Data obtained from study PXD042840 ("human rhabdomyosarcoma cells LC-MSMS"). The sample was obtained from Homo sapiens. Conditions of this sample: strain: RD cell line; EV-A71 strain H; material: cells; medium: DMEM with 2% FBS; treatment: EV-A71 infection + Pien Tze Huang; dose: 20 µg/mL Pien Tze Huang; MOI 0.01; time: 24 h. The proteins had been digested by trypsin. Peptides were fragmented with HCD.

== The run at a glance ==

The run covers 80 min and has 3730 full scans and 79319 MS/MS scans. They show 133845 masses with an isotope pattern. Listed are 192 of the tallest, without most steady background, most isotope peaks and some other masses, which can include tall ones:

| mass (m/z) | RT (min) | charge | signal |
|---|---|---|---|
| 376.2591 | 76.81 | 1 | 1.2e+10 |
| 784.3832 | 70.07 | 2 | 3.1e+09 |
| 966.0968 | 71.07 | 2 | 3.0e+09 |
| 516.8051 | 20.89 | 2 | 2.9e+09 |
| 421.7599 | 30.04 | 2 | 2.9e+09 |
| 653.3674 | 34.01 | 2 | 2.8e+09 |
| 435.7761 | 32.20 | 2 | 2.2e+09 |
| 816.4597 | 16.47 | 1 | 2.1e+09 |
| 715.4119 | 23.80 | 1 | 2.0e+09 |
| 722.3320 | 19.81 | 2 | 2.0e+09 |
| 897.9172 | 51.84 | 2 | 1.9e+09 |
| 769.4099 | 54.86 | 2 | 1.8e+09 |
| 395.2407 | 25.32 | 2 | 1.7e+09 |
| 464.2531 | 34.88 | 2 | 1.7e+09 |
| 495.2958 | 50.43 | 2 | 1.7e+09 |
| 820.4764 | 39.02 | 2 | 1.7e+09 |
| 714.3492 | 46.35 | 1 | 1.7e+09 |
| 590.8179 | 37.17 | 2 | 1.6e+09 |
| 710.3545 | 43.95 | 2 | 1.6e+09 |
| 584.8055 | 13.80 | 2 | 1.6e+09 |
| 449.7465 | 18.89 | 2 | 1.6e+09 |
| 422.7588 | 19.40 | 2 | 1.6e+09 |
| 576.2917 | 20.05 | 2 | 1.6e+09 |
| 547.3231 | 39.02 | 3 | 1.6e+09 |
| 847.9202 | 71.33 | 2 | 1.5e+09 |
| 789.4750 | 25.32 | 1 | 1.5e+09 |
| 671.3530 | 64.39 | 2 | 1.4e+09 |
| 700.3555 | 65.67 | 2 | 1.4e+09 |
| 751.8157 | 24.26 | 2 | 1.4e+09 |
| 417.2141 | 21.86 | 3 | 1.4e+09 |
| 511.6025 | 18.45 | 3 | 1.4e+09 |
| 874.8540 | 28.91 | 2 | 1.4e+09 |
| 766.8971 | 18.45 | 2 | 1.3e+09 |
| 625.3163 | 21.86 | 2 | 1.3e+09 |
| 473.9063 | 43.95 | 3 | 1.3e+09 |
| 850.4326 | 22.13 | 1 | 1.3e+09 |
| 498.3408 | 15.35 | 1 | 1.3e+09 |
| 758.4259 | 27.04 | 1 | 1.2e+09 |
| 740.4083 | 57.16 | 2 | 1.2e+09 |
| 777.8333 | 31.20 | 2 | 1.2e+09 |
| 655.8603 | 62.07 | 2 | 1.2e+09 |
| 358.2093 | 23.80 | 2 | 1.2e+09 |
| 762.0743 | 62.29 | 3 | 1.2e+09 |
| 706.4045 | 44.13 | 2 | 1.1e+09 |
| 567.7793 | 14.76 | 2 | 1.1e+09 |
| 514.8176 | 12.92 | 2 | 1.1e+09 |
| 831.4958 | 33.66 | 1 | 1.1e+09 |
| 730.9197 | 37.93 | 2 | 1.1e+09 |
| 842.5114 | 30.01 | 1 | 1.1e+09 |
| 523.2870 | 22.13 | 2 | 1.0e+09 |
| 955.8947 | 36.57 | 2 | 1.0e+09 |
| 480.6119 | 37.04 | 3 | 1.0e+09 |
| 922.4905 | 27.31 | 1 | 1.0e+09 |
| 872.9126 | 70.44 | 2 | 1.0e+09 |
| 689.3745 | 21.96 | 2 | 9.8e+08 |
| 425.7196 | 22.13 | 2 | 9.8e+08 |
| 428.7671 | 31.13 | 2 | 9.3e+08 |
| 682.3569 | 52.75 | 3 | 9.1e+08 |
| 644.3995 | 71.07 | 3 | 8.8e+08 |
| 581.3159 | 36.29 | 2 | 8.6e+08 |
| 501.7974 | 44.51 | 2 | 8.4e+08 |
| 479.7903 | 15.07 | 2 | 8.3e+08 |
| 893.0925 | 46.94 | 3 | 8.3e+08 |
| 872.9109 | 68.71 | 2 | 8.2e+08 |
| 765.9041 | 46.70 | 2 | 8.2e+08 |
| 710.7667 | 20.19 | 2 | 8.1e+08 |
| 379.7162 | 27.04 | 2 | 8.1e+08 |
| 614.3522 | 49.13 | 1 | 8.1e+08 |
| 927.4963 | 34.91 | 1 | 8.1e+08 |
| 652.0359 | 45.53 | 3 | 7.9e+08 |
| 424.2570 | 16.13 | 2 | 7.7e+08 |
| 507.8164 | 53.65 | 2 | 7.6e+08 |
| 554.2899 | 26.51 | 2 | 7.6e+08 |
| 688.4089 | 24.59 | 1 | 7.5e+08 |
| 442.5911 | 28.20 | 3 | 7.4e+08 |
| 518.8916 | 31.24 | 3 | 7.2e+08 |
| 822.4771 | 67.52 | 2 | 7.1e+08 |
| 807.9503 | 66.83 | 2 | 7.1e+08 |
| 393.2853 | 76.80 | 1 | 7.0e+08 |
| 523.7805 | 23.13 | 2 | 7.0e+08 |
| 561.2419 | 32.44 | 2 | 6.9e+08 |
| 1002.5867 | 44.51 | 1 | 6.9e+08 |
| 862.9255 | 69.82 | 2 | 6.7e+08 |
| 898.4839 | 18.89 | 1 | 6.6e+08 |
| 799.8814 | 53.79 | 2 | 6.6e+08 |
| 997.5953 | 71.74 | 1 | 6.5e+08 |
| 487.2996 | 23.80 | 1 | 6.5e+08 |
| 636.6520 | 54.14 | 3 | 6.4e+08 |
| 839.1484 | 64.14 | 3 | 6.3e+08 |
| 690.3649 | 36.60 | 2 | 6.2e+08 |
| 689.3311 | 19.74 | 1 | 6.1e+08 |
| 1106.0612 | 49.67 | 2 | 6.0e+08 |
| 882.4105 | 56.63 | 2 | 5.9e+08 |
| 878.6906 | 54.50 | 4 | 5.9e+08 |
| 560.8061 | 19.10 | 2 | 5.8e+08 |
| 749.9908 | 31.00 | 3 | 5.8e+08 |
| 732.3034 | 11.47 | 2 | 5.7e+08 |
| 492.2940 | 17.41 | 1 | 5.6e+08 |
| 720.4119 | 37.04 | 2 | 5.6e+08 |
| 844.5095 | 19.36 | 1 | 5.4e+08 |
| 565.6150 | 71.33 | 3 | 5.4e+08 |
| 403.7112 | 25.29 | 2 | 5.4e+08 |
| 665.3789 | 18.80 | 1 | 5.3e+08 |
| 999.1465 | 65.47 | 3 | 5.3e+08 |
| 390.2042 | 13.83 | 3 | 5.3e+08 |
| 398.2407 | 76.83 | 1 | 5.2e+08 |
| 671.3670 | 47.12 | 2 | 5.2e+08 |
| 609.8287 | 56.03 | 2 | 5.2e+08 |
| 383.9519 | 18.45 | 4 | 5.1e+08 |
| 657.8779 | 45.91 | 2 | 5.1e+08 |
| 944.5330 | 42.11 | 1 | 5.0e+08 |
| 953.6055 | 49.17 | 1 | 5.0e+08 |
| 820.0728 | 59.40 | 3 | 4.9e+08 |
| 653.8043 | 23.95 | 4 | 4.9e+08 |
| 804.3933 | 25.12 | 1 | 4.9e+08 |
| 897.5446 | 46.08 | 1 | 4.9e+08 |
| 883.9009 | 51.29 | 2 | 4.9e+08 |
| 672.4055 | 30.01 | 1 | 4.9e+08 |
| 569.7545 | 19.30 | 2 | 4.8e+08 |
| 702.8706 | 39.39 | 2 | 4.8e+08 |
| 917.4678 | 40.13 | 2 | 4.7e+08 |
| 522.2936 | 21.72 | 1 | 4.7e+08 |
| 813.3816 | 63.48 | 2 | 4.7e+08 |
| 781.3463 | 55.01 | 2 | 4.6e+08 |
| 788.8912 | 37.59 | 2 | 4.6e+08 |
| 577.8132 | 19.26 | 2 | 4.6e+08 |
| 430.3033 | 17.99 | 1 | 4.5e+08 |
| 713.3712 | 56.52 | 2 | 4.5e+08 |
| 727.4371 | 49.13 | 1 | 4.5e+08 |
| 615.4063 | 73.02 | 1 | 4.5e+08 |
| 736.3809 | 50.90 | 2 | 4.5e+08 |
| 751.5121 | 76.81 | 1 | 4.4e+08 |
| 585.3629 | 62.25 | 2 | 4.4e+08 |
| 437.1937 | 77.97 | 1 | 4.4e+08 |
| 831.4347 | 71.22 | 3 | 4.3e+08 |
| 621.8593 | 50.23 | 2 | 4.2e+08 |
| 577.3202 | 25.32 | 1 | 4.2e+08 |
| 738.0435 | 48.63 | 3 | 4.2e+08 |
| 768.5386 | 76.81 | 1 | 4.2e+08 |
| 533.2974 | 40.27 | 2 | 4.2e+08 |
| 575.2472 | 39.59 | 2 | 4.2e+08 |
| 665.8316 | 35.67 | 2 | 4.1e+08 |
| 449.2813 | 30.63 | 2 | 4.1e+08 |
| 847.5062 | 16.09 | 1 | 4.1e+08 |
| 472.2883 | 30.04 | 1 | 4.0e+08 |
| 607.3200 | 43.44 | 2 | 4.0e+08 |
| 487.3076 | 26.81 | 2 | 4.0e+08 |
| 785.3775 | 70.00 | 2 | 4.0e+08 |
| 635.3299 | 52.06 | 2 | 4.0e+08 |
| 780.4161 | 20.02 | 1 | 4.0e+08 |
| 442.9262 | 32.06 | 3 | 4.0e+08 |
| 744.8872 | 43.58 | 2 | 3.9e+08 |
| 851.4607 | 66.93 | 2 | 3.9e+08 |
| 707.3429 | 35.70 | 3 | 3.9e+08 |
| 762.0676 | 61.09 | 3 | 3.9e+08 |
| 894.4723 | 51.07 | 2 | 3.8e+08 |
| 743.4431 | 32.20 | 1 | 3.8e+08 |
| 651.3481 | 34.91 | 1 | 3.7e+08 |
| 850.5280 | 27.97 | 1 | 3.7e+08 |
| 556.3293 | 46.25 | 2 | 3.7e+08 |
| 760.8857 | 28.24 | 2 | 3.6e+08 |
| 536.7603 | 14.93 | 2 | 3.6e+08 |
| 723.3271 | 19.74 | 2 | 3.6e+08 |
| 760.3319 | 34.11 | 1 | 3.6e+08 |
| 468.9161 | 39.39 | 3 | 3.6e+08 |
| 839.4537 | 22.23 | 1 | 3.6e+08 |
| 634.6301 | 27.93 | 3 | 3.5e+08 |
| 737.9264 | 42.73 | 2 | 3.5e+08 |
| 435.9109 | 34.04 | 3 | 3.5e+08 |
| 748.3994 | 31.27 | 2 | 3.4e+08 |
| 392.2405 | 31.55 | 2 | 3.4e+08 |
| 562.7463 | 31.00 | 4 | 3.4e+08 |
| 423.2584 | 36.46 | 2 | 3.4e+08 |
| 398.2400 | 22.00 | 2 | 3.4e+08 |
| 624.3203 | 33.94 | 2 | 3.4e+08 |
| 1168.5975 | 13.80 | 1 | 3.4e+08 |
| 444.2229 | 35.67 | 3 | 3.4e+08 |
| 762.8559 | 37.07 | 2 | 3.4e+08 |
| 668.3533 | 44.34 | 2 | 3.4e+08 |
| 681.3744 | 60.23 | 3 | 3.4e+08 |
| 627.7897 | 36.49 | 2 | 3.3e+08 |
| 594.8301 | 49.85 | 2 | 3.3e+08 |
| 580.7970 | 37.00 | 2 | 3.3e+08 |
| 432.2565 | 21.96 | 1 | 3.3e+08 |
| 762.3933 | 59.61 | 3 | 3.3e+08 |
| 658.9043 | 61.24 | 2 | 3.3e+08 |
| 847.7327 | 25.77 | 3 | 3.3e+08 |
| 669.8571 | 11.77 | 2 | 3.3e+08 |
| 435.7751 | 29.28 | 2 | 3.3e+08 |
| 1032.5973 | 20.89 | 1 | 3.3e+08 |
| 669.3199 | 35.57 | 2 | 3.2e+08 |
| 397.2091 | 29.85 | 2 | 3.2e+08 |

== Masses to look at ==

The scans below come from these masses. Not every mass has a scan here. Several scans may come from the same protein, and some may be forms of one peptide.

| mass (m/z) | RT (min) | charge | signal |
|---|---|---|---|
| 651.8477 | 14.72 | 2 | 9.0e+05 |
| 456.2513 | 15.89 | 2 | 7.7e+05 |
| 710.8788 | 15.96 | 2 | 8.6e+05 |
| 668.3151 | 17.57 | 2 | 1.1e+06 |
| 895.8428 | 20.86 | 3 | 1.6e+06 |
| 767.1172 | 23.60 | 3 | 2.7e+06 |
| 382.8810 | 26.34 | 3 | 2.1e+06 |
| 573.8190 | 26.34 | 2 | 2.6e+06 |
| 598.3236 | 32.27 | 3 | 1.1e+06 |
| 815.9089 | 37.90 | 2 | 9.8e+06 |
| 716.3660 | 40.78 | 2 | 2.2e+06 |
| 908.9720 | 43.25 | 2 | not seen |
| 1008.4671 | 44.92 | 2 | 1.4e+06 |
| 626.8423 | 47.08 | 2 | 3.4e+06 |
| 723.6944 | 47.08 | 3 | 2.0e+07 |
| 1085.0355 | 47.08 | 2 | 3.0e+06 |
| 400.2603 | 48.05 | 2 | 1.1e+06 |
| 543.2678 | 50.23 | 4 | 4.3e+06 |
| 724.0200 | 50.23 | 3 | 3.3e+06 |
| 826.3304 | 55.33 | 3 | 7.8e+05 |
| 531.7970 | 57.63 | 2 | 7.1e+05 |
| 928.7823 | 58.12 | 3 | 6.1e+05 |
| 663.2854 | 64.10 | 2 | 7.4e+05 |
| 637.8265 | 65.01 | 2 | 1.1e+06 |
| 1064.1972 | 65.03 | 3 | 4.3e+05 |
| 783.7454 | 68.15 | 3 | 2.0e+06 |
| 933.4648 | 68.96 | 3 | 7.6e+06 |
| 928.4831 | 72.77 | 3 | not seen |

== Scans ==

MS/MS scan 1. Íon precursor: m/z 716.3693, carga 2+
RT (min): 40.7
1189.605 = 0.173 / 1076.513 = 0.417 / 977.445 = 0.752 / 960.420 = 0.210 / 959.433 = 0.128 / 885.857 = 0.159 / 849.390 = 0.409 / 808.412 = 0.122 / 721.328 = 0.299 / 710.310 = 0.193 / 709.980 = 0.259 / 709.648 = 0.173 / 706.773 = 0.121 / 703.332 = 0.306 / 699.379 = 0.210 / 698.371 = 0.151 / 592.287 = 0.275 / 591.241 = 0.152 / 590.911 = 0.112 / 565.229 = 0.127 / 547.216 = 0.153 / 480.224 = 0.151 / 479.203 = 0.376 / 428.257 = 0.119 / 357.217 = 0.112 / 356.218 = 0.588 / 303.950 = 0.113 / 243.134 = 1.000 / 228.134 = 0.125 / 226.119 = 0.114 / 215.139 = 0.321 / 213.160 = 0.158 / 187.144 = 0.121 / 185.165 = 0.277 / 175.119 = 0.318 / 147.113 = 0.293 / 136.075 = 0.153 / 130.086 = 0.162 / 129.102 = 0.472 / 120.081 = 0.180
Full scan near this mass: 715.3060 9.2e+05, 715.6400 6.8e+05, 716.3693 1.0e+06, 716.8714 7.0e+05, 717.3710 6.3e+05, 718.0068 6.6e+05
What it could be:
  LELVQQELGSC(cam)R 99%
From: AN1-type zinc finger protein 3 (ZFAND3, Q9H8U3)
Peak assignments:
mz,ion
243.134,b2
977.445,y8
356.218,b3
1076.513,y9
849.390,y7
479.203,y4
215.139,a2
175.119,y1
721.328,y6
185.165,internal-LV-CO
592.287,y5
960.420,y8-NH3
1189.605,y10
213.160,internal-LV
480.224,y8-H2O++
959.433,y8-H2O
228.134,internal-VQ

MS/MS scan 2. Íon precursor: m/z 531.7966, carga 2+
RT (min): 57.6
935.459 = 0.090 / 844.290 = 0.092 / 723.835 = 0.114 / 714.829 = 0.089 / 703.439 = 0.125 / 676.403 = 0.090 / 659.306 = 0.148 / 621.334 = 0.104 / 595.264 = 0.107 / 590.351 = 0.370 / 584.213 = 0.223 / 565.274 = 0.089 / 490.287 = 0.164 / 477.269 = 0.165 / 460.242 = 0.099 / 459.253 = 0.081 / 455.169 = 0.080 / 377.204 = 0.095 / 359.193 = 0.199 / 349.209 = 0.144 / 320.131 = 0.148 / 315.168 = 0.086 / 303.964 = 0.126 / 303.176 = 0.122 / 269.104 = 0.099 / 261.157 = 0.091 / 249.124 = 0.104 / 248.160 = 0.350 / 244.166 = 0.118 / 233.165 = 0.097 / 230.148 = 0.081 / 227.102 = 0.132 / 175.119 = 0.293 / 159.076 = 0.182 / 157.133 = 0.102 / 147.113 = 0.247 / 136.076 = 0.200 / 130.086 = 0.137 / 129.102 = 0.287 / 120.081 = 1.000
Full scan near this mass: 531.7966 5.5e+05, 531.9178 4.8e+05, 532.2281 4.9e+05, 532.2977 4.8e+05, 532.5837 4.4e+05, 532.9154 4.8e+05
What it could be:
  (pyro)-QTFLLQTTK 99%
From: Metastasis-associated protein MTA2 (MTA2, O94776)
Peak assignments:
mz,ion
120.081,imm. F
590.351,y5
248.160,y2
129.102,y1-H2O
147.113,y1
477.269,y4
349.209,y3
130.086,y1-NH3
703.439,y6
249.124,internal-TF
460.242,y4-NH3
230.148,y2-H2O
459.253,y4-H2O

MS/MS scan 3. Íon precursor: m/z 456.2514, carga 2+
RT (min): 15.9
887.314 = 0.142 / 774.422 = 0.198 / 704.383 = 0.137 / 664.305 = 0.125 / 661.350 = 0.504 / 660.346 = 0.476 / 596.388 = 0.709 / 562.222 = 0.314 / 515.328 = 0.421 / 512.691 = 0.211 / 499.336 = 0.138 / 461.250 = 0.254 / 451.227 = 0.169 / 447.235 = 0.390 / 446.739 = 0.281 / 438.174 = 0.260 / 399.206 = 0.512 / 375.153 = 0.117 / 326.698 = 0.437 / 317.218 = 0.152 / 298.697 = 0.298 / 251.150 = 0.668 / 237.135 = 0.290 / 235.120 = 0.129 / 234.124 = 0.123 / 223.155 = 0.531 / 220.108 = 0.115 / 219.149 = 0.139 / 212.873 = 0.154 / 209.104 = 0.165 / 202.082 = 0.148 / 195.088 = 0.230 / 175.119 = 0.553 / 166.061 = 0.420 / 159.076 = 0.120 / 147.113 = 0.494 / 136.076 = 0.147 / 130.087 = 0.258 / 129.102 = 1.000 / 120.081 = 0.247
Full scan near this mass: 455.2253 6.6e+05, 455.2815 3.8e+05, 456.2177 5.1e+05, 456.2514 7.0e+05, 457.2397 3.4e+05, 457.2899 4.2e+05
What it could be:
  HLTAGN(deam)GLK 95%
From: Cell adhesion molecule-related/down-regulated by oncogenes (CDON, Q4KMG0)
Peak assignments:
mz,ion
129.102,y1-H2O
251.150,b2
223.155,a2
661.350,y7
147.113,y1
130.087,y1-NH3
317.218,y3

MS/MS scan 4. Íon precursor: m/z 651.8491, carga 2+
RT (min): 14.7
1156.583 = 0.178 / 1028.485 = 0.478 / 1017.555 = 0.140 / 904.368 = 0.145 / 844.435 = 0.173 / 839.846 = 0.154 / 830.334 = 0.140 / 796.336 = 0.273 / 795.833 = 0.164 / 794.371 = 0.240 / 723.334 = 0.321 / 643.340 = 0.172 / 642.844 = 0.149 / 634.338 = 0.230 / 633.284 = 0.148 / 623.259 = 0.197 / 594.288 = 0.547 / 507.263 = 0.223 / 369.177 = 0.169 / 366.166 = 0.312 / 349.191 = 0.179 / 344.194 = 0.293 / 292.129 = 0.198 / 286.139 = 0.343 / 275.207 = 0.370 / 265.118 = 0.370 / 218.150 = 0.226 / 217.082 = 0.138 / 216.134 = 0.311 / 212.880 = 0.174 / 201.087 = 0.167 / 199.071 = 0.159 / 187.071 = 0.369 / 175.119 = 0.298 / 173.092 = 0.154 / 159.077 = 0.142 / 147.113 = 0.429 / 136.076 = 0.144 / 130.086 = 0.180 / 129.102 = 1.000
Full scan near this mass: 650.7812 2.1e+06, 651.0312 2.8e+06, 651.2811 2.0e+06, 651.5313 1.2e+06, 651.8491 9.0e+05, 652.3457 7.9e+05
What it could be:
  DAVVGRPSMDKK 90%
From: Atlastin-3 (ATL3, Q6DD88)
Peak assignments:
mz,ion
129.102,y1-H2O
1028.485,b10
147.113,y1
275.207,y2
187.071,b2
286.139,b3
130.086,y1-NH3
1156.583,b11
844.435,y7-NH3
643.340,precursor-NH3++
642.844,precursor-H2O++
159.077,a2
1017.555,y9

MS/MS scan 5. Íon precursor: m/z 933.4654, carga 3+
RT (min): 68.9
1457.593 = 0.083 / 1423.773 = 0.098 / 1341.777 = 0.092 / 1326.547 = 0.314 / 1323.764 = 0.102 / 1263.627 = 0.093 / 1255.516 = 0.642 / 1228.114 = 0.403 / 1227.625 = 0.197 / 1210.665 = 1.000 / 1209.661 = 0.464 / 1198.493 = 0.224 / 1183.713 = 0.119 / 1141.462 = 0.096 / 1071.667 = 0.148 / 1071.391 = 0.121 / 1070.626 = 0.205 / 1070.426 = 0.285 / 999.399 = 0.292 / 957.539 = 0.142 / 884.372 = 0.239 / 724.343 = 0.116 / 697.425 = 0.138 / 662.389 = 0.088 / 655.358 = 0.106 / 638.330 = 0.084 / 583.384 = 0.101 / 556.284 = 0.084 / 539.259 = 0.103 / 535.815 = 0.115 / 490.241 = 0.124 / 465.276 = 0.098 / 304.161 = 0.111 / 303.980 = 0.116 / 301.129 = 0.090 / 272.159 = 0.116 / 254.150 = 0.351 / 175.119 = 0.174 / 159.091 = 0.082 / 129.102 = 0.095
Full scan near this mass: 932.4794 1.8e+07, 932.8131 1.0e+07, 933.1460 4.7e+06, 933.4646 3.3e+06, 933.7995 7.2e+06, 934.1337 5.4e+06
What it could be:
  KVIEINPYLLGTMAGGAADC(cam)SFWER 99%
From: Proteasome subunit beta type-5 (PSMB5, P28074)
Peak assignments:
mz,ion
1255.516,y11
254.150,internal-LGT-H2O
1326.547,y12
999.399,y7
1070.426,y8
884.372,y6
1198.493,y10
1070.626,b9
175.119,y1
957.539,b8
697.425,b6
490.241,y3
1183.713,b10
272.159,internal-LGT
724.343,y5
535.815,b9++
304.161,y2
1323.764,b12-H2O
583.384,b5
1341.777,b12
662.389,b12-H2O++
1457.593,y13
159.091,imm. W

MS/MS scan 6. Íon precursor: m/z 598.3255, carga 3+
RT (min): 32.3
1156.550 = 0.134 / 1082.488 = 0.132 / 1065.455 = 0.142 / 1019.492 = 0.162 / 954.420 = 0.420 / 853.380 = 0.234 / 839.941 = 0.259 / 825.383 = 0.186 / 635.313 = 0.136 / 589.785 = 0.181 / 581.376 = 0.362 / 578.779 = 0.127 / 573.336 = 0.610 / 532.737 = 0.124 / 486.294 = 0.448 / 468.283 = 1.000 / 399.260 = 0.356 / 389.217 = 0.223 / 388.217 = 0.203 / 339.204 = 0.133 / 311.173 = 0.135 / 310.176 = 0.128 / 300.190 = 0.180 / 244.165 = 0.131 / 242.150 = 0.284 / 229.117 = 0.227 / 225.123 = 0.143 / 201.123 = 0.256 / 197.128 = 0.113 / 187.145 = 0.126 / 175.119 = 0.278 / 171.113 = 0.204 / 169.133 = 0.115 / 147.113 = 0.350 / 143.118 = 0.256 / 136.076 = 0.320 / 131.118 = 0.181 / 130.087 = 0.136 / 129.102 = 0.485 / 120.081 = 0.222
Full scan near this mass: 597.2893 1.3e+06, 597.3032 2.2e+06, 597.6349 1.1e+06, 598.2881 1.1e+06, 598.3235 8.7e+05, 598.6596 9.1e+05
What it could be:
  LGGPVVLHC(cam)SAQPVTTR isolated at M+1 90%
From: Cell adhesion molecule-related/down-regulated by oncogenes (CDON, Q4KMG0)
Peak assignments:
mz,ion
573.336,y5
175.119,y1
839.941,y16++
143.118,a2
171.113,b2
1019.492,y9
635.313,y11++
311.173,internal-GGPV
1156.550,y10
578.779,y10++

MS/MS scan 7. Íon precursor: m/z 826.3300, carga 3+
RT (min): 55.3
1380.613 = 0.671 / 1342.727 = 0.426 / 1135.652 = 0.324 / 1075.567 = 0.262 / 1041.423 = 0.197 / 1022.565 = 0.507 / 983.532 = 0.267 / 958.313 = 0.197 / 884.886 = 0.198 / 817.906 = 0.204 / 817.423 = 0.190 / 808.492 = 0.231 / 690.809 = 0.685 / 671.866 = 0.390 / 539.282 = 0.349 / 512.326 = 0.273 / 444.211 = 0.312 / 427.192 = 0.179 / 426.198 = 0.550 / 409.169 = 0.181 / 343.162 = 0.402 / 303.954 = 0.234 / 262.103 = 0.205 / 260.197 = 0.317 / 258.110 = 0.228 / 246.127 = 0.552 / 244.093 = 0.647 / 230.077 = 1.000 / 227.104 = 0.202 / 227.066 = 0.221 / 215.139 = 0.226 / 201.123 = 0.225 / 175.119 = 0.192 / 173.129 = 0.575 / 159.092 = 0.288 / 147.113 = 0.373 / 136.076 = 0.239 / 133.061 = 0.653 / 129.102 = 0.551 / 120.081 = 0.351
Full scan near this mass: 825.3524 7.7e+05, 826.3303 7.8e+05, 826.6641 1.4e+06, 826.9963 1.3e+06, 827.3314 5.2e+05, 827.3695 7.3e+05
What it could be:
  DNLTLWTSDSAGEEC(cam)DAAEGAEN, carrying a sodium ion in place of a proton (+21.982 Da) at an undetermined site 40%
  other 60%
From: 14-3-3 protein theta (YWHAQ, P27348), if the peptide is right
Peak assignments:
mz,ion
230.077,b2
133.061,y1
244.093,y2-H2O
426.198,b4-H2O
343.162,b3
539.282,b5-H2O
444.211,b4
159.092,imm. W
258.110,internal-AGE
262.103,y2
958.313,y9

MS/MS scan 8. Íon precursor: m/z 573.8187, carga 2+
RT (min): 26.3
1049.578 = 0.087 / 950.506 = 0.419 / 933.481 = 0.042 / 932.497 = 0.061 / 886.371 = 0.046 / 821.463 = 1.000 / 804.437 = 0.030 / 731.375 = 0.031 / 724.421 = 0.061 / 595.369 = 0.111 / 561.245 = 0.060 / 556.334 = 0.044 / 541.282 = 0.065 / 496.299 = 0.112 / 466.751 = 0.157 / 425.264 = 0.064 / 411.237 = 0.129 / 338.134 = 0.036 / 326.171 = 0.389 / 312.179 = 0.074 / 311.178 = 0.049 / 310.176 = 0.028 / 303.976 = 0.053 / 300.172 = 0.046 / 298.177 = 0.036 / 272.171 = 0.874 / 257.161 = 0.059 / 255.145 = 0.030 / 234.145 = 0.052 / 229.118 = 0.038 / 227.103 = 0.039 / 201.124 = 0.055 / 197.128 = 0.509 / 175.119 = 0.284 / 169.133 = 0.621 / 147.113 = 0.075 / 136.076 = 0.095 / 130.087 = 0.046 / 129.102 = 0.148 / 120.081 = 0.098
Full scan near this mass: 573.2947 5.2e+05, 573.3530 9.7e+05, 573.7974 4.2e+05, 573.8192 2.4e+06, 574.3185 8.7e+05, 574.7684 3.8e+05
What it could be:
  PVEPEVAIHR 99%
From: Small ribosomal subunit protein uS10 (RPS20, P60866)
Peak assignments:
mz,ion
821.463,y7
169.133,a2
197.128,b2
950.506,y8
326.171,b3
175.119,y1
466.751,y8-H2O++
411.237,y7++
496.299,y4
595.369,y5
1049.578,y9
312.179,y2
425.264,y3
724.421,y6
932.497,y8-H2O
201.124,internal-VE-CO
933.481,y8-NH3
227.103,internal-EP
229.118,internal-VE
298.177,a3
804.437,y7-NH3

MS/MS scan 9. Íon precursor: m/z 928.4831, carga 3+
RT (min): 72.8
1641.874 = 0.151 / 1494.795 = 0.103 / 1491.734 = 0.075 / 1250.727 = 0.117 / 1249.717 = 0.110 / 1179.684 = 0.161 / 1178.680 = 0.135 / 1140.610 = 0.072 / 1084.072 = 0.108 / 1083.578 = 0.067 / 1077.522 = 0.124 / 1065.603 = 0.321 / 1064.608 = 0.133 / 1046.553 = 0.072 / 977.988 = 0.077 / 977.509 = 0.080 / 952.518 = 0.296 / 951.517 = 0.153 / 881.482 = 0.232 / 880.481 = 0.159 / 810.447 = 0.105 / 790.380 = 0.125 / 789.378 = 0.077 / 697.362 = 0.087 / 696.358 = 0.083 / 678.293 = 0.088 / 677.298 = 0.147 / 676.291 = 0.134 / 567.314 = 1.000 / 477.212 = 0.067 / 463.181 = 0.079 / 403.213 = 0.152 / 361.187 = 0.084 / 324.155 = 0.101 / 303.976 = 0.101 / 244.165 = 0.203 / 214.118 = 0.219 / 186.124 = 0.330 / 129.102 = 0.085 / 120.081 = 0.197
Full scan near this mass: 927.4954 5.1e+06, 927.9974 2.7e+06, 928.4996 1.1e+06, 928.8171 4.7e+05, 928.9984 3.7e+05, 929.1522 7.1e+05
What it could be: no reliable match

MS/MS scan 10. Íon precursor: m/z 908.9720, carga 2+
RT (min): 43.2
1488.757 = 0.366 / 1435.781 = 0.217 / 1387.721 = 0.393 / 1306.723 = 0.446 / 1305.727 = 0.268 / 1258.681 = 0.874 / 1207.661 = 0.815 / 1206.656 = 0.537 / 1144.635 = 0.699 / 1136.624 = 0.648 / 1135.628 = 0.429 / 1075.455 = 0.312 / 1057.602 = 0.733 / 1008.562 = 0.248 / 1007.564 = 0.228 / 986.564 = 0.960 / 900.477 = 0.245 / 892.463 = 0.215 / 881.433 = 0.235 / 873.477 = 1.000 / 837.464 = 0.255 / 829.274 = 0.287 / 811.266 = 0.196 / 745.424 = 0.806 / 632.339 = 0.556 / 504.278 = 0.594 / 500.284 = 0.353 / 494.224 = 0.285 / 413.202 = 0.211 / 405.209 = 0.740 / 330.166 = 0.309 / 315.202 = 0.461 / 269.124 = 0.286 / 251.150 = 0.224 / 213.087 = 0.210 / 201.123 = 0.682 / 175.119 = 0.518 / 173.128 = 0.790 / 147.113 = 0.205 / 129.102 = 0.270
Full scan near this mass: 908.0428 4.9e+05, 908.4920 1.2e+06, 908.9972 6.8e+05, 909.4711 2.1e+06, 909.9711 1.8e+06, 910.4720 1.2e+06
What it could be: unidentified

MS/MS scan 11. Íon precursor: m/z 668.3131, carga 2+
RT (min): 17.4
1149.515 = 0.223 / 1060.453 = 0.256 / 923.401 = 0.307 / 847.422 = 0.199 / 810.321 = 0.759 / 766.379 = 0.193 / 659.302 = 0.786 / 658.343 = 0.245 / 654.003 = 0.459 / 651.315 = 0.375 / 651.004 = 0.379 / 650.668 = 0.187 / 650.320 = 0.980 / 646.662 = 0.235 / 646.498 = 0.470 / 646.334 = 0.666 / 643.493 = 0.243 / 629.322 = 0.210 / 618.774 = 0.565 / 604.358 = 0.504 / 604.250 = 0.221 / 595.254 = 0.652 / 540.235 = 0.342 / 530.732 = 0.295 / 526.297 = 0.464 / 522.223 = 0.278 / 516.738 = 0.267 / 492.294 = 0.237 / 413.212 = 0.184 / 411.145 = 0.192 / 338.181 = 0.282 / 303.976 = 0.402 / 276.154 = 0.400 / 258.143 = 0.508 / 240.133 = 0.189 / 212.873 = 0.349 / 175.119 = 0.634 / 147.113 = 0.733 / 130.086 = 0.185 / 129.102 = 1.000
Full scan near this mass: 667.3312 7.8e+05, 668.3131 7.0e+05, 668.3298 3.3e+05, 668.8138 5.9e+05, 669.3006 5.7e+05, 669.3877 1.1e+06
What it could be:
  VSSDNVADLHEK plus a sodium ion in place of a proton (+21.982 Da), site not determined 90%
From: Proteasome subunit beta type-5 (PSMB5, P28074)
Peak assignments:
mz,ion
129.102,y1-H2O
659.302,precursor-H2O++
810.321,b8
147.113,y1
595.254,b11++
618.774,y11++
258.143,y2-H2O
526.297,y4
276.154,y2
923.401,b9
530.732,b10++
522.223,b10-NH3++
1060.453,b10
1149.515,y10
411.145,b4
130.086,y1-NH3
413.212,y3

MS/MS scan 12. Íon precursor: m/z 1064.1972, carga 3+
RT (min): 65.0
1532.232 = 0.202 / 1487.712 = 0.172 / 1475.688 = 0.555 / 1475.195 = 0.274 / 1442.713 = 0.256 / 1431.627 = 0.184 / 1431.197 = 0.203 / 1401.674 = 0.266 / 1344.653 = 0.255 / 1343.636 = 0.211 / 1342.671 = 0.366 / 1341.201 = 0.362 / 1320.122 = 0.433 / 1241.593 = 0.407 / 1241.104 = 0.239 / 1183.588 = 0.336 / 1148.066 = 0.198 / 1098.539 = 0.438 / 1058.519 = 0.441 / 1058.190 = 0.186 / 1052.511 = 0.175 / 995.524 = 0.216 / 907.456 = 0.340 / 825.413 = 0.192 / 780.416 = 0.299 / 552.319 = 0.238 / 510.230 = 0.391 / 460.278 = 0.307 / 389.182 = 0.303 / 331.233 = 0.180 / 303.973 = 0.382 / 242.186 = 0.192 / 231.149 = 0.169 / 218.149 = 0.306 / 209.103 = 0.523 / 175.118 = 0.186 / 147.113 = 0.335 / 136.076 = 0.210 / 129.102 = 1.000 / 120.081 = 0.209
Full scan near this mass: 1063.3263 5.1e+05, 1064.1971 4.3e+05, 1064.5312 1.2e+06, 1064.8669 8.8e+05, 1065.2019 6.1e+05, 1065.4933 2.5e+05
What it could be:
  KLFYSADAVC(cam)FDVDSTVIREEGIDELAK 90%
From: Phosphoserine phosphatase (PSPH, P78330)
Peak assignments:
mz,ion
129.102,y1-H2O
1475.688,y26++ isotope
1058.519,precursor-NH3+++
1098.539,y19++
1320.122,y24++
1183.588,y21++
147.113,y1
460.278,y4
218.149,y2
780.416,y14++
1475.195,y26++
1401.674,y25++
1241.104,y22++
552.319,b4
995.524,b9
136.076,imm. Y
120.081,imm. F
1148.066,y20++
242.186,b2
825.413,b7
1058.190,precursor-H2O+++
331.233,y3

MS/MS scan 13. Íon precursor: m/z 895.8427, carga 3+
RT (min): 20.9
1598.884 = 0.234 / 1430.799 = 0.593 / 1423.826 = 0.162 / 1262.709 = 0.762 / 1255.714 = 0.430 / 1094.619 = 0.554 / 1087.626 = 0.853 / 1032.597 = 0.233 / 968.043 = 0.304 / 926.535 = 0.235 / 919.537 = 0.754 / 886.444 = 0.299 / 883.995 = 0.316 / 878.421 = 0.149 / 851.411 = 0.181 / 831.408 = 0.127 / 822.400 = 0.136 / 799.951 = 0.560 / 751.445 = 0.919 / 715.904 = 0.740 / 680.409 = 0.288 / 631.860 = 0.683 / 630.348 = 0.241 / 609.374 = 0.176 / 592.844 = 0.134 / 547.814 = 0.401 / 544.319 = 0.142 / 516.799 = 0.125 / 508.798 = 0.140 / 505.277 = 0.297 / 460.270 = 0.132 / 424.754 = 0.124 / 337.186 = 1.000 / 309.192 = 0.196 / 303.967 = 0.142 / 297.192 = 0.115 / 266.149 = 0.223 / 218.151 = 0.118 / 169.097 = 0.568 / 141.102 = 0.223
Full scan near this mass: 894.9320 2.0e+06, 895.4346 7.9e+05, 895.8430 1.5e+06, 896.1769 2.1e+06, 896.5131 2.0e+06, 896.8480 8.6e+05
What it could be:
  KPVAAAAAAPAPAPAPAPAPAPAKPKEEK 90%
From: Myosin light chain 1/3, skeletal muscle isoform (MYL1, P05976)
Peak assignments:
mz,ion
337.186,internal-APAP
751.445,b9
1087.626,b13
1262.709,y12
919.537,b11
715.904,y14++
631.860,y12++
1430.799,y14
169.097,internal-AP
799.951,y16++
1094.619,y10
1255.714,b15
547.814,y10++
883.995,y18++
968.043,y20++
505.277,internal-PAPAPA
680.409,b8
630.348,y5
926.535,y8
1598.884,y16
141.102,internal-AP-CO
266.149,internal-PAP
609.374,b7
544.319,b13++
508.798,b12++
592.844,b14++
460.270,b11++
424.754,b10++
297.192,internal-PAK

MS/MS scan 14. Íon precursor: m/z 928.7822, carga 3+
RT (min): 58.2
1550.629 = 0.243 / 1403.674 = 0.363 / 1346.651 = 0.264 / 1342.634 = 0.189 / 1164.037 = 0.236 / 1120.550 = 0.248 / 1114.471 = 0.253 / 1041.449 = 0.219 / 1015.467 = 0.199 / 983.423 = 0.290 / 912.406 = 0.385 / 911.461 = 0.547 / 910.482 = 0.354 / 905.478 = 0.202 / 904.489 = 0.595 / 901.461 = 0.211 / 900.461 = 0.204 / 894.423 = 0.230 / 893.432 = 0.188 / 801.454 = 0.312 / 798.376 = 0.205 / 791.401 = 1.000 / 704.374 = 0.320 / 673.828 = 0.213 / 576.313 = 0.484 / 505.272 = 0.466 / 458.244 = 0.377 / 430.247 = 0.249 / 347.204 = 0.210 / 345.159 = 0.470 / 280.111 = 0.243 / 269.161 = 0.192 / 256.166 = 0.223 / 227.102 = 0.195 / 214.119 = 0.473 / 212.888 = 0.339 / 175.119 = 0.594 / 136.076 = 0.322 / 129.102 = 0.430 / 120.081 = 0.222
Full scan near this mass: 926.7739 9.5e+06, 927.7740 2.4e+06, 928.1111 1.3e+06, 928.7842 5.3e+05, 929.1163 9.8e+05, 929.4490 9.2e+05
What it could be:
  AAAMLPTVGEGYGYGPESELSQASAATR 99%
From: RNA-binding protein 4B (RBM4B, Q9BQ04)
Peak assignments:
mz,ion
791.401,y8
904.489,y9
175.119,y1
576.313,y6
214.119,b3
345.159,b4
505.272,y5
458.244,b5
1403.674,y14
136.076,imm. Y
704.374,y7
1346.651,y13
430.247,a5
1120.550,y11
1164.037,y23++
673.828,y13++
347.204,y3
1015.467,y20++
227.102,internal-PE

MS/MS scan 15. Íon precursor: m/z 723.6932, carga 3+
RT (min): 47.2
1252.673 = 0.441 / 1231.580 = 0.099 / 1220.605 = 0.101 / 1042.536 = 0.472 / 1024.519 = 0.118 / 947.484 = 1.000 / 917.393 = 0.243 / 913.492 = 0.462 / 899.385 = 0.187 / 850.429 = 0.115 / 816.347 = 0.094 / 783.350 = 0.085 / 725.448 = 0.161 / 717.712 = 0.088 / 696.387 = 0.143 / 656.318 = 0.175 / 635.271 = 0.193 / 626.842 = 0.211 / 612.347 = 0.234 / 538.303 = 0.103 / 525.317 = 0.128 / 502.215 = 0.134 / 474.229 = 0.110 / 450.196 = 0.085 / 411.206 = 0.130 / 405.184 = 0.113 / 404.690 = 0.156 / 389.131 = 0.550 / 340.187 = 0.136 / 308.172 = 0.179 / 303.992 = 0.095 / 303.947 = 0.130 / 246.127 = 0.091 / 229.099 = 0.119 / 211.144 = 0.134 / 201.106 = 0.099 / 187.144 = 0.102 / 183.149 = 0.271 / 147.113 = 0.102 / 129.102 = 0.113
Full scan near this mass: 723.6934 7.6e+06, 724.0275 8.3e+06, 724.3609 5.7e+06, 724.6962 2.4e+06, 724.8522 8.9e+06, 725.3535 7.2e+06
What it could be:
  VAHSFNC(cam)TPIEGMLSHQLK 99%
From: Proliferation-associated protein 2G4 (PA2G4, Q9UQ80)
Peak assignments:
mz,ion
1042.536,y9
913.492,y8
1252.673,y11
183.149,internal-PI-CO
917.393,b8
612.347,y5
626.842,y11++
899.385,b8-H2O
308.172,b3
656.318,b6
340.187,internal-PIE
211.144,internal-PI
525.317,y4
1024.519,y9-H2O
129.102,y1-H2O
147.113,y1
816.347,b7
450.196,b8-H2O++

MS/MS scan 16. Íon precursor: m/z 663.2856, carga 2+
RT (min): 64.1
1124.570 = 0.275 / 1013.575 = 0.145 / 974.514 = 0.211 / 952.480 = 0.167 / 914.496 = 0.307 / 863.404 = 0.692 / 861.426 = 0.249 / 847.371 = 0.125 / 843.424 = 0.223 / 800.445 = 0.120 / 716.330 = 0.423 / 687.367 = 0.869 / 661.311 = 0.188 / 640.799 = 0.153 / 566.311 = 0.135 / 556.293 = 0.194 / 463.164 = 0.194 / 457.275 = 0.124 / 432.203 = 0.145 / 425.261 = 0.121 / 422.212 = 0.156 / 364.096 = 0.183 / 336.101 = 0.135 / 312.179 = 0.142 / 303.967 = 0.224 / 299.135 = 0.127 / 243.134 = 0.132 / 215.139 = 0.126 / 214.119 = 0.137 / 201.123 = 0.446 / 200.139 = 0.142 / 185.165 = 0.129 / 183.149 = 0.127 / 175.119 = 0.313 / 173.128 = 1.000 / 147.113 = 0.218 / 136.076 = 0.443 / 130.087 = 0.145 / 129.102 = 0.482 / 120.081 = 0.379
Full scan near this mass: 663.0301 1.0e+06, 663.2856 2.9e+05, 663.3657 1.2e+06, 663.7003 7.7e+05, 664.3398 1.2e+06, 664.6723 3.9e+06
What it could be:
  C(pyrocam)GYVFC(cam)MLHR 70%
  other 30%
From: AN1-type zinc finger protein 3 (ZFAND3, Q9H8U3), if the peptide is right
Peak assignments:
mz,ion
863.404,y6
136.076,imm. Y
716.330,y5
120.081,imm. F
175.119,y1
463.164,b4
364.096,b3
432.203,y6++
312.179,y2
336.101,a3
425.261,y3

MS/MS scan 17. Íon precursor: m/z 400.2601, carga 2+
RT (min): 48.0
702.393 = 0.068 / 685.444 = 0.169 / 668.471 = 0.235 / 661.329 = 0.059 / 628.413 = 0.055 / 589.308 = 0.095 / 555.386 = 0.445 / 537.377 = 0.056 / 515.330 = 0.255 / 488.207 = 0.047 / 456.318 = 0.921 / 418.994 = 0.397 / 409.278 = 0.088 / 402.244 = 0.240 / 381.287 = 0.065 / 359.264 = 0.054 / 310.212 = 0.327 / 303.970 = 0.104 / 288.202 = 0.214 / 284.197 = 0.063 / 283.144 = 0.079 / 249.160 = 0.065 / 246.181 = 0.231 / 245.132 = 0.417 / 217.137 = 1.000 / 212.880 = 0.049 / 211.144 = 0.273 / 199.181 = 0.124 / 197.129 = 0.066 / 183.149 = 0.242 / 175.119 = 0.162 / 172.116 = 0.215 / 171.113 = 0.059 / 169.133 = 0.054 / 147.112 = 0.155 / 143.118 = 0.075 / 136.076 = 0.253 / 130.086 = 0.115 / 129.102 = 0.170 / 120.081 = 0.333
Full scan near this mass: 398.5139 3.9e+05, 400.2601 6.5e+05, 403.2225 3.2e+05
What it could be:
  FPVPVLK 98%
From: Kelch-like protein 13 (KLHL13, Q9P2N7)
Peak assignments:
mz,ion
456.318,y4
555.386,y5
120.081,imm. F
310.212,internal-PVL
129.102,y1-H2O
147.112,y1
130.086,y1-NH3
409.278,internal-VPVL
197.129,internal-PV
169.133,internal-PV-CO
359.264,y3

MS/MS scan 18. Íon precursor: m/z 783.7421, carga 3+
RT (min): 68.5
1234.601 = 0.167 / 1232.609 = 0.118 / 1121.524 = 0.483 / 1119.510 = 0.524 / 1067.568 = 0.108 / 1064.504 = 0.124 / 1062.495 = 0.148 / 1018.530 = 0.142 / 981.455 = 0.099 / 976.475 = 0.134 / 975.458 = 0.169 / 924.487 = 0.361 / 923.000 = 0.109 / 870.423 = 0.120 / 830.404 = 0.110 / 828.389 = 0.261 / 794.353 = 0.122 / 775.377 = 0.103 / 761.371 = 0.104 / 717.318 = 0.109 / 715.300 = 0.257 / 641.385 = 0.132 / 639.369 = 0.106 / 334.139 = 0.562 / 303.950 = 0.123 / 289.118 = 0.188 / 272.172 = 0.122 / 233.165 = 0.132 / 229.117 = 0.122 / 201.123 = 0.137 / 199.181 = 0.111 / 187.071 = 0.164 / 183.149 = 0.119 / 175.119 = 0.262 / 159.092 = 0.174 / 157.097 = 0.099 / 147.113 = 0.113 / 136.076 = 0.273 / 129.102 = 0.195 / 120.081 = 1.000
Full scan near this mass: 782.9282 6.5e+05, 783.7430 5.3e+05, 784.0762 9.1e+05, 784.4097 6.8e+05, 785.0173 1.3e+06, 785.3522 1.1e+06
What it could be:
  TMWSPPGIPLDSPTEVLQQPR 90%
From: Cell adhesion molecule-related/down-regulated by oncogenes (CDON, Q4KMG0)
Peak assignments:
mz,ion
175.119,y1
159.092,imm. W
641.385,y5
272.172,y2
870.423,b8
1067.568,y9
Apparently also in the isolation window: DAFLGSFLYEYSR, charge 2, m/z 784.38; its peaks: b2 187.071, b3 334.139, y5 717.318, y6 830.404, y8 1064.504, y9 1121.524

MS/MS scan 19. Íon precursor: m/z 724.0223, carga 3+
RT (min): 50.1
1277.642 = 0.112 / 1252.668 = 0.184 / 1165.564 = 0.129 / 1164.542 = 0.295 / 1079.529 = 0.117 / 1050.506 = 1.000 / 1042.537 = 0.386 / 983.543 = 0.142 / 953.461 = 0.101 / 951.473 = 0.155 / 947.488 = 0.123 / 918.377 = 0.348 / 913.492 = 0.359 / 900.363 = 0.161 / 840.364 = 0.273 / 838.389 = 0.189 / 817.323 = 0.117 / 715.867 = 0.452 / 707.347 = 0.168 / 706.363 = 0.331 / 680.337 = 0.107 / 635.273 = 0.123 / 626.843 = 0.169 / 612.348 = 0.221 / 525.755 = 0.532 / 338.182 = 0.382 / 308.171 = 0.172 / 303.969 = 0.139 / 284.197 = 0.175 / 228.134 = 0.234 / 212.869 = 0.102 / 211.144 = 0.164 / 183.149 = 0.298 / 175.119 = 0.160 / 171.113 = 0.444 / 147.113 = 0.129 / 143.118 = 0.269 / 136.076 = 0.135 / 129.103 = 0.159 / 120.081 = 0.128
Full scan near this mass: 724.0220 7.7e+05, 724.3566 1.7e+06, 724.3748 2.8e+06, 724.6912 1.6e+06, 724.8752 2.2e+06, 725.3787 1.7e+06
Against scan 15, this peptide measures about 0.99 Da heavier. Recurring here: that scan's b3, y1, y5, y8, y9, y11 and y11++. Shifted by that mass: scan 15's b7 to 817.323, b8 to 918.377.
What it could be:
  VAHSFN(deam)C(cam)TPIEGMLSHQLK 85%
  other 15%
From: Proliferation-associated protein 2G4 (PA2G4, Q9UQ80)
Peak assignments:
mz,ion
171.113,b2
1042.537,y9
338.182,internal-LSH
913.492,y8
918.377,b8
143.118,a2
612.348,y5
1252.668,y11
308.171,b3
626.843,y11++
900.363,b8-H2O
129.103,y1-H2O
147.113,y1
120.081,imm. F
817.323,b7

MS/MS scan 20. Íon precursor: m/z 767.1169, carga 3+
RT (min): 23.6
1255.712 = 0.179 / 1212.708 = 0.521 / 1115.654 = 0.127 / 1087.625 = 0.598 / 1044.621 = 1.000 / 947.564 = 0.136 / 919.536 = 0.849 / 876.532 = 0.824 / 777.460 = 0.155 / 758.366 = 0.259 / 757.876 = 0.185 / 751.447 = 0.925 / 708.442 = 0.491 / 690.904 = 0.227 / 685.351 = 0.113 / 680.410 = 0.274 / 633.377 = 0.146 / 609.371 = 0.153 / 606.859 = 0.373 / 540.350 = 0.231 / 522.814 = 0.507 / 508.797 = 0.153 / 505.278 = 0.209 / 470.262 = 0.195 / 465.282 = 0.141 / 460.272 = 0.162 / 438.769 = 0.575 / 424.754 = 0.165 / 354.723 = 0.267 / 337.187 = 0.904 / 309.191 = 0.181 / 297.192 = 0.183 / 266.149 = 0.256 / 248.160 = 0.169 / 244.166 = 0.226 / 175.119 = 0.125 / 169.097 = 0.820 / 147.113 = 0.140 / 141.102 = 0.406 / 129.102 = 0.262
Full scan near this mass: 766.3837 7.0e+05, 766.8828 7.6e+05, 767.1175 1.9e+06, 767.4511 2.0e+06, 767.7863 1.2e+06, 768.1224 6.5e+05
Relative to scan 13, the neutral mass is about 386.18 Da lighter. Shared peaks include scan 13's b8, b9, b10++, b11, b11++, b12++, b13 and b15. Moved by the same mass, divided by the ion's charge: that scan's y5 to 244.166 (y2 here), y8 to 540.350 (y5 here), y10 to 708.442 (y7 here), y10++ to 354.723 (y7++ here), y12 to 876.532 (y9 here).
What it could be:
  KPVAAAAAAPAPAPAPAPAPAPAKPK 99%
From: Myosin light chain 1/3, skeletal muscle isoform (MYL1, P05976)
Peak assignments:
mz,ion
1044.621,y11
751.447,b9
337.187,internal-APAP
919.536,b11
876.532,y9
169.097,internal-AP
1087.625,b13
438.769,y9++
1212.708,y13
522.814,y11++
708.442,y7
141.102,internal-AP-CO
606.859,y13++
680.410,b8
354.723,y7++
129.102,y1-H2O
266.149,internal-PAP
540.350,y5
690.904,y15++
244.166,y2
505.278,internal-PAPAPA
297.192,internal-PAK
1255.712,b15
424.754,b10++
460.272,b11++
609.371,b7
508.797,b12++
465.282,internal-PAPAK
147.113,y1
947.564,y10
1115.654,y12

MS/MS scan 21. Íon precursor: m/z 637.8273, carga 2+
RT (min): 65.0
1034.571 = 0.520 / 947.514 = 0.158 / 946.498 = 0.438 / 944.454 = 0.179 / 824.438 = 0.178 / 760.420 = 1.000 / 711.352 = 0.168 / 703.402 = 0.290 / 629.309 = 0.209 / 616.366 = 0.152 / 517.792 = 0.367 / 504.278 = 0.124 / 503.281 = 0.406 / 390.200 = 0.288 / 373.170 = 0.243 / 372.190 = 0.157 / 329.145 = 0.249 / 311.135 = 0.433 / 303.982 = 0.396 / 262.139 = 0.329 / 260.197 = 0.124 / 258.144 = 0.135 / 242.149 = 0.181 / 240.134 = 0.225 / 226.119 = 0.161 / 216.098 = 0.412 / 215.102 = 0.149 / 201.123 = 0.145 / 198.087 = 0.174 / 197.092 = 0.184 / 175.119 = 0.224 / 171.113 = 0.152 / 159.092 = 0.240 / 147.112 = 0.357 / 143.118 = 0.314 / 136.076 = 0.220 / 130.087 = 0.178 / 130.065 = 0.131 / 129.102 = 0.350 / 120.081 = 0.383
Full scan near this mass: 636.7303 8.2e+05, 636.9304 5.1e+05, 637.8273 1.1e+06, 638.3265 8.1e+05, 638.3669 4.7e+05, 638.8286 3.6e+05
What it could be:
  (ac)-ATNWGSLLQDK 99%
From: Glutathione synthetase (GSS, P48637)
Peak assignments:
mz,ion
760.420,y7
946.498,y8
311.135,b3-H2O
216.098,internal-TN
503.281,y4
147.112,y1
129.102,y1-H2O
262.139,y2
703.402,y6
390.200,y3
329.145,b3
373.170,y3-NH3
159.092,imm. W
240.134,internal-GSL-H2O
629.309,precursor-NH3++
197.092,b2-H2O
242.149,internal-LQ
130.087,y1-NH3
198.087,internal-TN-H2O
372.190,y3-H2O
616.366,y5
215.102,b2
201.123,internal-SL
258.144,internal-GSL

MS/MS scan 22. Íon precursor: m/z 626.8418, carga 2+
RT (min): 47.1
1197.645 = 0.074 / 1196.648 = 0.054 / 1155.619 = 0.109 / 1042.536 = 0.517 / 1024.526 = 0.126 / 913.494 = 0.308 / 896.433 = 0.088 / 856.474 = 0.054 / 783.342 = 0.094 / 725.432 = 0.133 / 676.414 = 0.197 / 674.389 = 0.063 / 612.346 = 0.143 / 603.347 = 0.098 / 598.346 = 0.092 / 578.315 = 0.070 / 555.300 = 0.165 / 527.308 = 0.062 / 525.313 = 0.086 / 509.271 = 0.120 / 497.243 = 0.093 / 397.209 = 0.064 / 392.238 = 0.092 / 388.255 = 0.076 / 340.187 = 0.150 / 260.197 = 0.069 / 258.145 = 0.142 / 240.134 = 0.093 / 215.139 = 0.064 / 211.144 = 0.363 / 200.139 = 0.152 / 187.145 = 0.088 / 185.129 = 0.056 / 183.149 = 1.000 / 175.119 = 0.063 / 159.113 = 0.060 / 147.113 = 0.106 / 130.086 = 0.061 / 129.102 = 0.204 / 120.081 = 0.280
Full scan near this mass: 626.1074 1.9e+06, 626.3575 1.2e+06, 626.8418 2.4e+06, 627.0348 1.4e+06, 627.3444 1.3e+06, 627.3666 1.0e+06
Compared with scan 15, this peptide measures about 916.39 Da lighter. The two peak together, so the shorter may have broken off the longer in the ion source. Shared peaks include that scan's y1, y4, y5, y8 and y9.
What it could be:
  PIEGMLSHQLK 99%
From: Proliferation-associated protein 2G4 (PA2G4, Q9UQ80)
Peak assignments:
mz,ion
183.149,a2
1042.536,y9
211.144,b2
913.494,y8
129.102,y1-H2O
340.187,b3
612.346,y5
725.432,y6
1024.526,y9-H2O
1155.619,y10
147.113,y1
497.243,b9++
525.313,y4
388.255,y3
578.315,y10++
260.197,y2
397.209,b4
130.086,y1-NH3
856.474,y7

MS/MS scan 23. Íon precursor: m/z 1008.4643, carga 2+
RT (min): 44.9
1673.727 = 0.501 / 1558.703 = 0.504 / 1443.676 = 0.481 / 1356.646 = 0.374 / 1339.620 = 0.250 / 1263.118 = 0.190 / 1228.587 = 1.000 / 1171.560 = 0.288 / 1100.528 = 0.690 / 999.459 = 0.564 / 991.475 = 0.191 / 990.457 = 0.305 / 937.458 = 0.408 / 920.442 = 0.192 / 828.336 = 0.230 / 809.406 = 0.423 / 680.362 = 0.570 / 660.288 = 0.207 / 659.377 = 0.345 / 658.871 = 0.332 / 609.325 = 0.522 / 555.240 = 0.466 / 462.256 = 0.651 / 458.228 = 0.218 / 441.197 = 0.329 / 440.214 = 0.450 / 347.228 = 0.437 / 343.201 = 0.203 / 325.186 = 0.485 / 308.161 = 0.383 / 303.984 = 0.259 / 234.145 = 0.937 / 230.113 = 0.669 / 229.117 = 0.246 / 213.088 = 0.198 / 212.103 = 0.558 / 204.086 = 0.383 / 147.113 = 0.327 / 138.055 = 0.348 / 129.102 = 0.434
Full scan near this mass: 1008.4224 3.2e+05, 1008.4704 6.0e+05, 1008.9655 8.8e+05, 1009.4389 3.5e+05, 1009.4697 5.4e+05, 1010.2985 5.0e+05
What it could be:
  QTIDN(deam)SQGAYQEAFDISK 98%
From: 14-3-3 protein theta (YWHAQ, P27348)
Peak assignments:
mz,ion
1228.587,y11
234.145,y2
1100.528,y9
230.113,b2
462.256,y4
680.362,y6
999.459,precursor-H2O++
212.103,b2-H2O
609.325,y5
1558.703,y14
1673.727,y15
325.186,b3-H2O
1443.676,y13
555.240,b5-H2O
440.214,b4-H2O
347.228,y3
129.102,y1-H2O
809.406,y7
937.458,y8
1356.646,y12
441.197,b4-NH3
147.113,y1
1171.560,y10
1339.620,y12-NH3
229.117,internal-ID
828.336,b8-NH3
458.228,b4
660.288,b6
343.201,b3
213.088,b2-NH3
920.442,y8-NH3

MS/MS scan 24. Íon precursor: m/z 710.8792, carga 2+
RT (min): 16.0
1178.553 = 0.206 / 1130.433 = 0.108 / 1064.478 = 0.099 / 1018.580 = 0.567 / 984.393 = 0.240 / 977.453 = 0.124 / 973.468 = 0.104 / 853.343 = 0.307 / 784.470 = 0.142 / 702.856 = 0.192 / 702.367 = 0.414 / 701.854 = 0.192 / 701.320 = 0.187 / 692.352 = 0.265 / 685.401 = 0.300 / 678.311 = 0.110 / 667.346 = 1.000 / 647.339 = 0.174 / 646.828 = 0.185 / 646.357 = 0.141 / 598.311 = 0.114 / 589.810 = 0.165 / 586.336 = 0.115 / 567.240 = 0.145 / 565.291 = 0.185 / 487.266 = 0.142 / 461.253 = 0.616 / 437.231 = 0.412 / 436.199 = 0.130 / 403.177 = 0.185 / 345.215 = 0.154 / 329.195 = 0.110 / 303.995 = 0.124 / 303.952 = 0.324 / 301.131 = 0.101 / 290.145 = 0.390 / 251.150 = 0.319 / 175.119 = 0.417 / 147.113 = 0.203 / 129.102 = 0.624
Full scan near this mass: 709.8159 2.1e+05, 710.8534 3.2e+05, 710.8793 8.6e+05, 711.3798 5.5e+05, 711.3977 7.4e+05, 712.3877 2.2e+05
What it could be:
  KNC(cam)PHVVVGTPGR 99%
From: ATP-dependent RNA helicase DDX39A (DDX39A, O00148)
Peak assignments:
mz,ion
1018.580,y10
175.119,y1
702.367,precursor-NH3++
685.401,y7
646.828,y12++
403.177,b3
589.810,y11++
487.266,y5
784.470,y8
586.336,y6
329.195,y3

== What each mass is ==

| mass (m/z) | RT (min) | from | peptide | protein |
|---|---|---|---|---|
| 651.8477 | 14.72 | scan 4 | DAVVGRPSMDKK | ATL3 |
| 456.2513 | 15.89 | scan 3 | HLTAGN(deam)GLK | CDON |
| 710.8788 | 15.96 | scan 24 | KNC(cam)PHVVVGTPGR | DDX39A |
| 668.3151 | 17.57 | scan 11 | VSSDNVADLHEK and a sodium ion in place of a proton (+21.982 Da), position not fixed by the fragments | PSMB5 |
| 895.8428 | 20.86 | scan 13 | KPVAAAAAAPAPAPAPAPAPAPAKPKEEK | MYL1 |
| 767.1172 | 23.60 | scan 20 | KPVAAAAAAPAPAPAPAPAPAPAKPK | MYL1 |
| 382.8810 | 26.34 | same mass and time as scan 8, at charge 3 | PVEPEVAIHR | RPS20 |
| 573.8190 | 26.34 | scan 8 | PVEPEVAIHR | RPS20 |
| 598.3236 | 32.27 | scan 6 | LGGPVVLHC(cam)SAQPVTTR isolated at M+1 | CDON |
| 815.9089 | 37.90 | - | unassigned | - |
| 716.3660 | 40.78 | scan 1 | LELVQQELGSC(cam)R | ZFAND3 |
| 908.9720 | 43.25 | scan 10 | unassigned | - |
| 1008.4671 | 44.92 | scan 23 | QTIDN(deam)SQGAYQEAFDISK | YWHAQ |
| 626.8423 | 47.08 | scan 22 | PIEGMLSHQLK | PA2G4 |
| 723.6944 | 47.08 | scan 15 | VAHSFNC(cam)TPIEGMLSHQLK | PA2G4 |
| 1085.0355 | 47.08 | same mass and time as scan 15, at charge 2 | VAHSFNC(cam)TPIEGMLSHQLK | PA2G4 |
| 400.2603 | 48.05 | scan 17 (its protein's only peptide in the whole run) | FPVPVLK | KLHL13 (rests on one peptide) |
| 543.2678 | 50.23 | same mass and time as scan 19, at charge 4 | VAHSFN(deam)C(cam)TPIEGMLSHQLK | PA2G4 |
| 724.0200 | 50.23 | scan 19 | VAHSFN(deam)C(cam)TPIEGMLSHQLK | PA2G4 |
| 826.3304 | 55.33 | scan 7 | DNLTLWTSDSAGEEC(cam)DAAEGAEN + a sodium ion in place of a proton (+21.982 Da) (site open) (only a guess) | YWHAQ, if the peptide is right |
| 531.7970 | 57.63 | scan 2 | (pyro)-QTFLLQTTK | MTA2 |
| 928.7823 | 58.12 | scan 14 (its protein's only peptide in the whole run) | AAAMLPTVGEGYGYGPESELSQASAATR | RBM4B (rests on one peptide) |
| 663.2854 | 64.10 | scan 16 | C(pyrocam)GYVFC(cam)MLHR (uncertain) | ZFAND3, if the peptide is right |
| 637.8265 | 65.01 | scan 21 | (ac)-ATNWGSLLQDK | GSS |
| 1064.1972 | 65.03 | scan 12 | KLFYSADAVC(cam)FDVDSTVIREEGIDELAK | PSPH |
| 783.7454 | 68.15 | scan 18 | TMWSPPGIPLDSPTEVLQQPR | CDON |
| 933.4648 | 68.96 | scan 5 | KVIEINPYLLGTMAGGAADC(cam)SFWER | PSMB5 |
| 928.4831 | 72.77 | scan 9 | unassigned | - |

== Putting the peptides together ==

- Scans 3, 6 and 18: 3 peptides of Cell adhesion molecule-related/down-regulated by oncogenes (CDON, Q4KMG0). These scans cover residues 42-58, 358-366 and 1265-1285 of its 1287 residues.
- Scans 5 and 11: 2 peptides of Proteasome subunit beta type-5 (PSMB5, P28074). These scans cover residues 92-116 and 246-257 of its 263 residues.
- Scans 13 and 20: 2 peptides of Myosin light chain 1/3, skeletal muscle isoform (MYL1, P05976). These scans cover residues 9-37 of its 194 residues.
- Scans 15, 19 and 22: 2 peptides of Proliferation-associated protein 2G4 (PA2G4, Q9UQ80). These scans cover residues 173-191 of its 394 residues.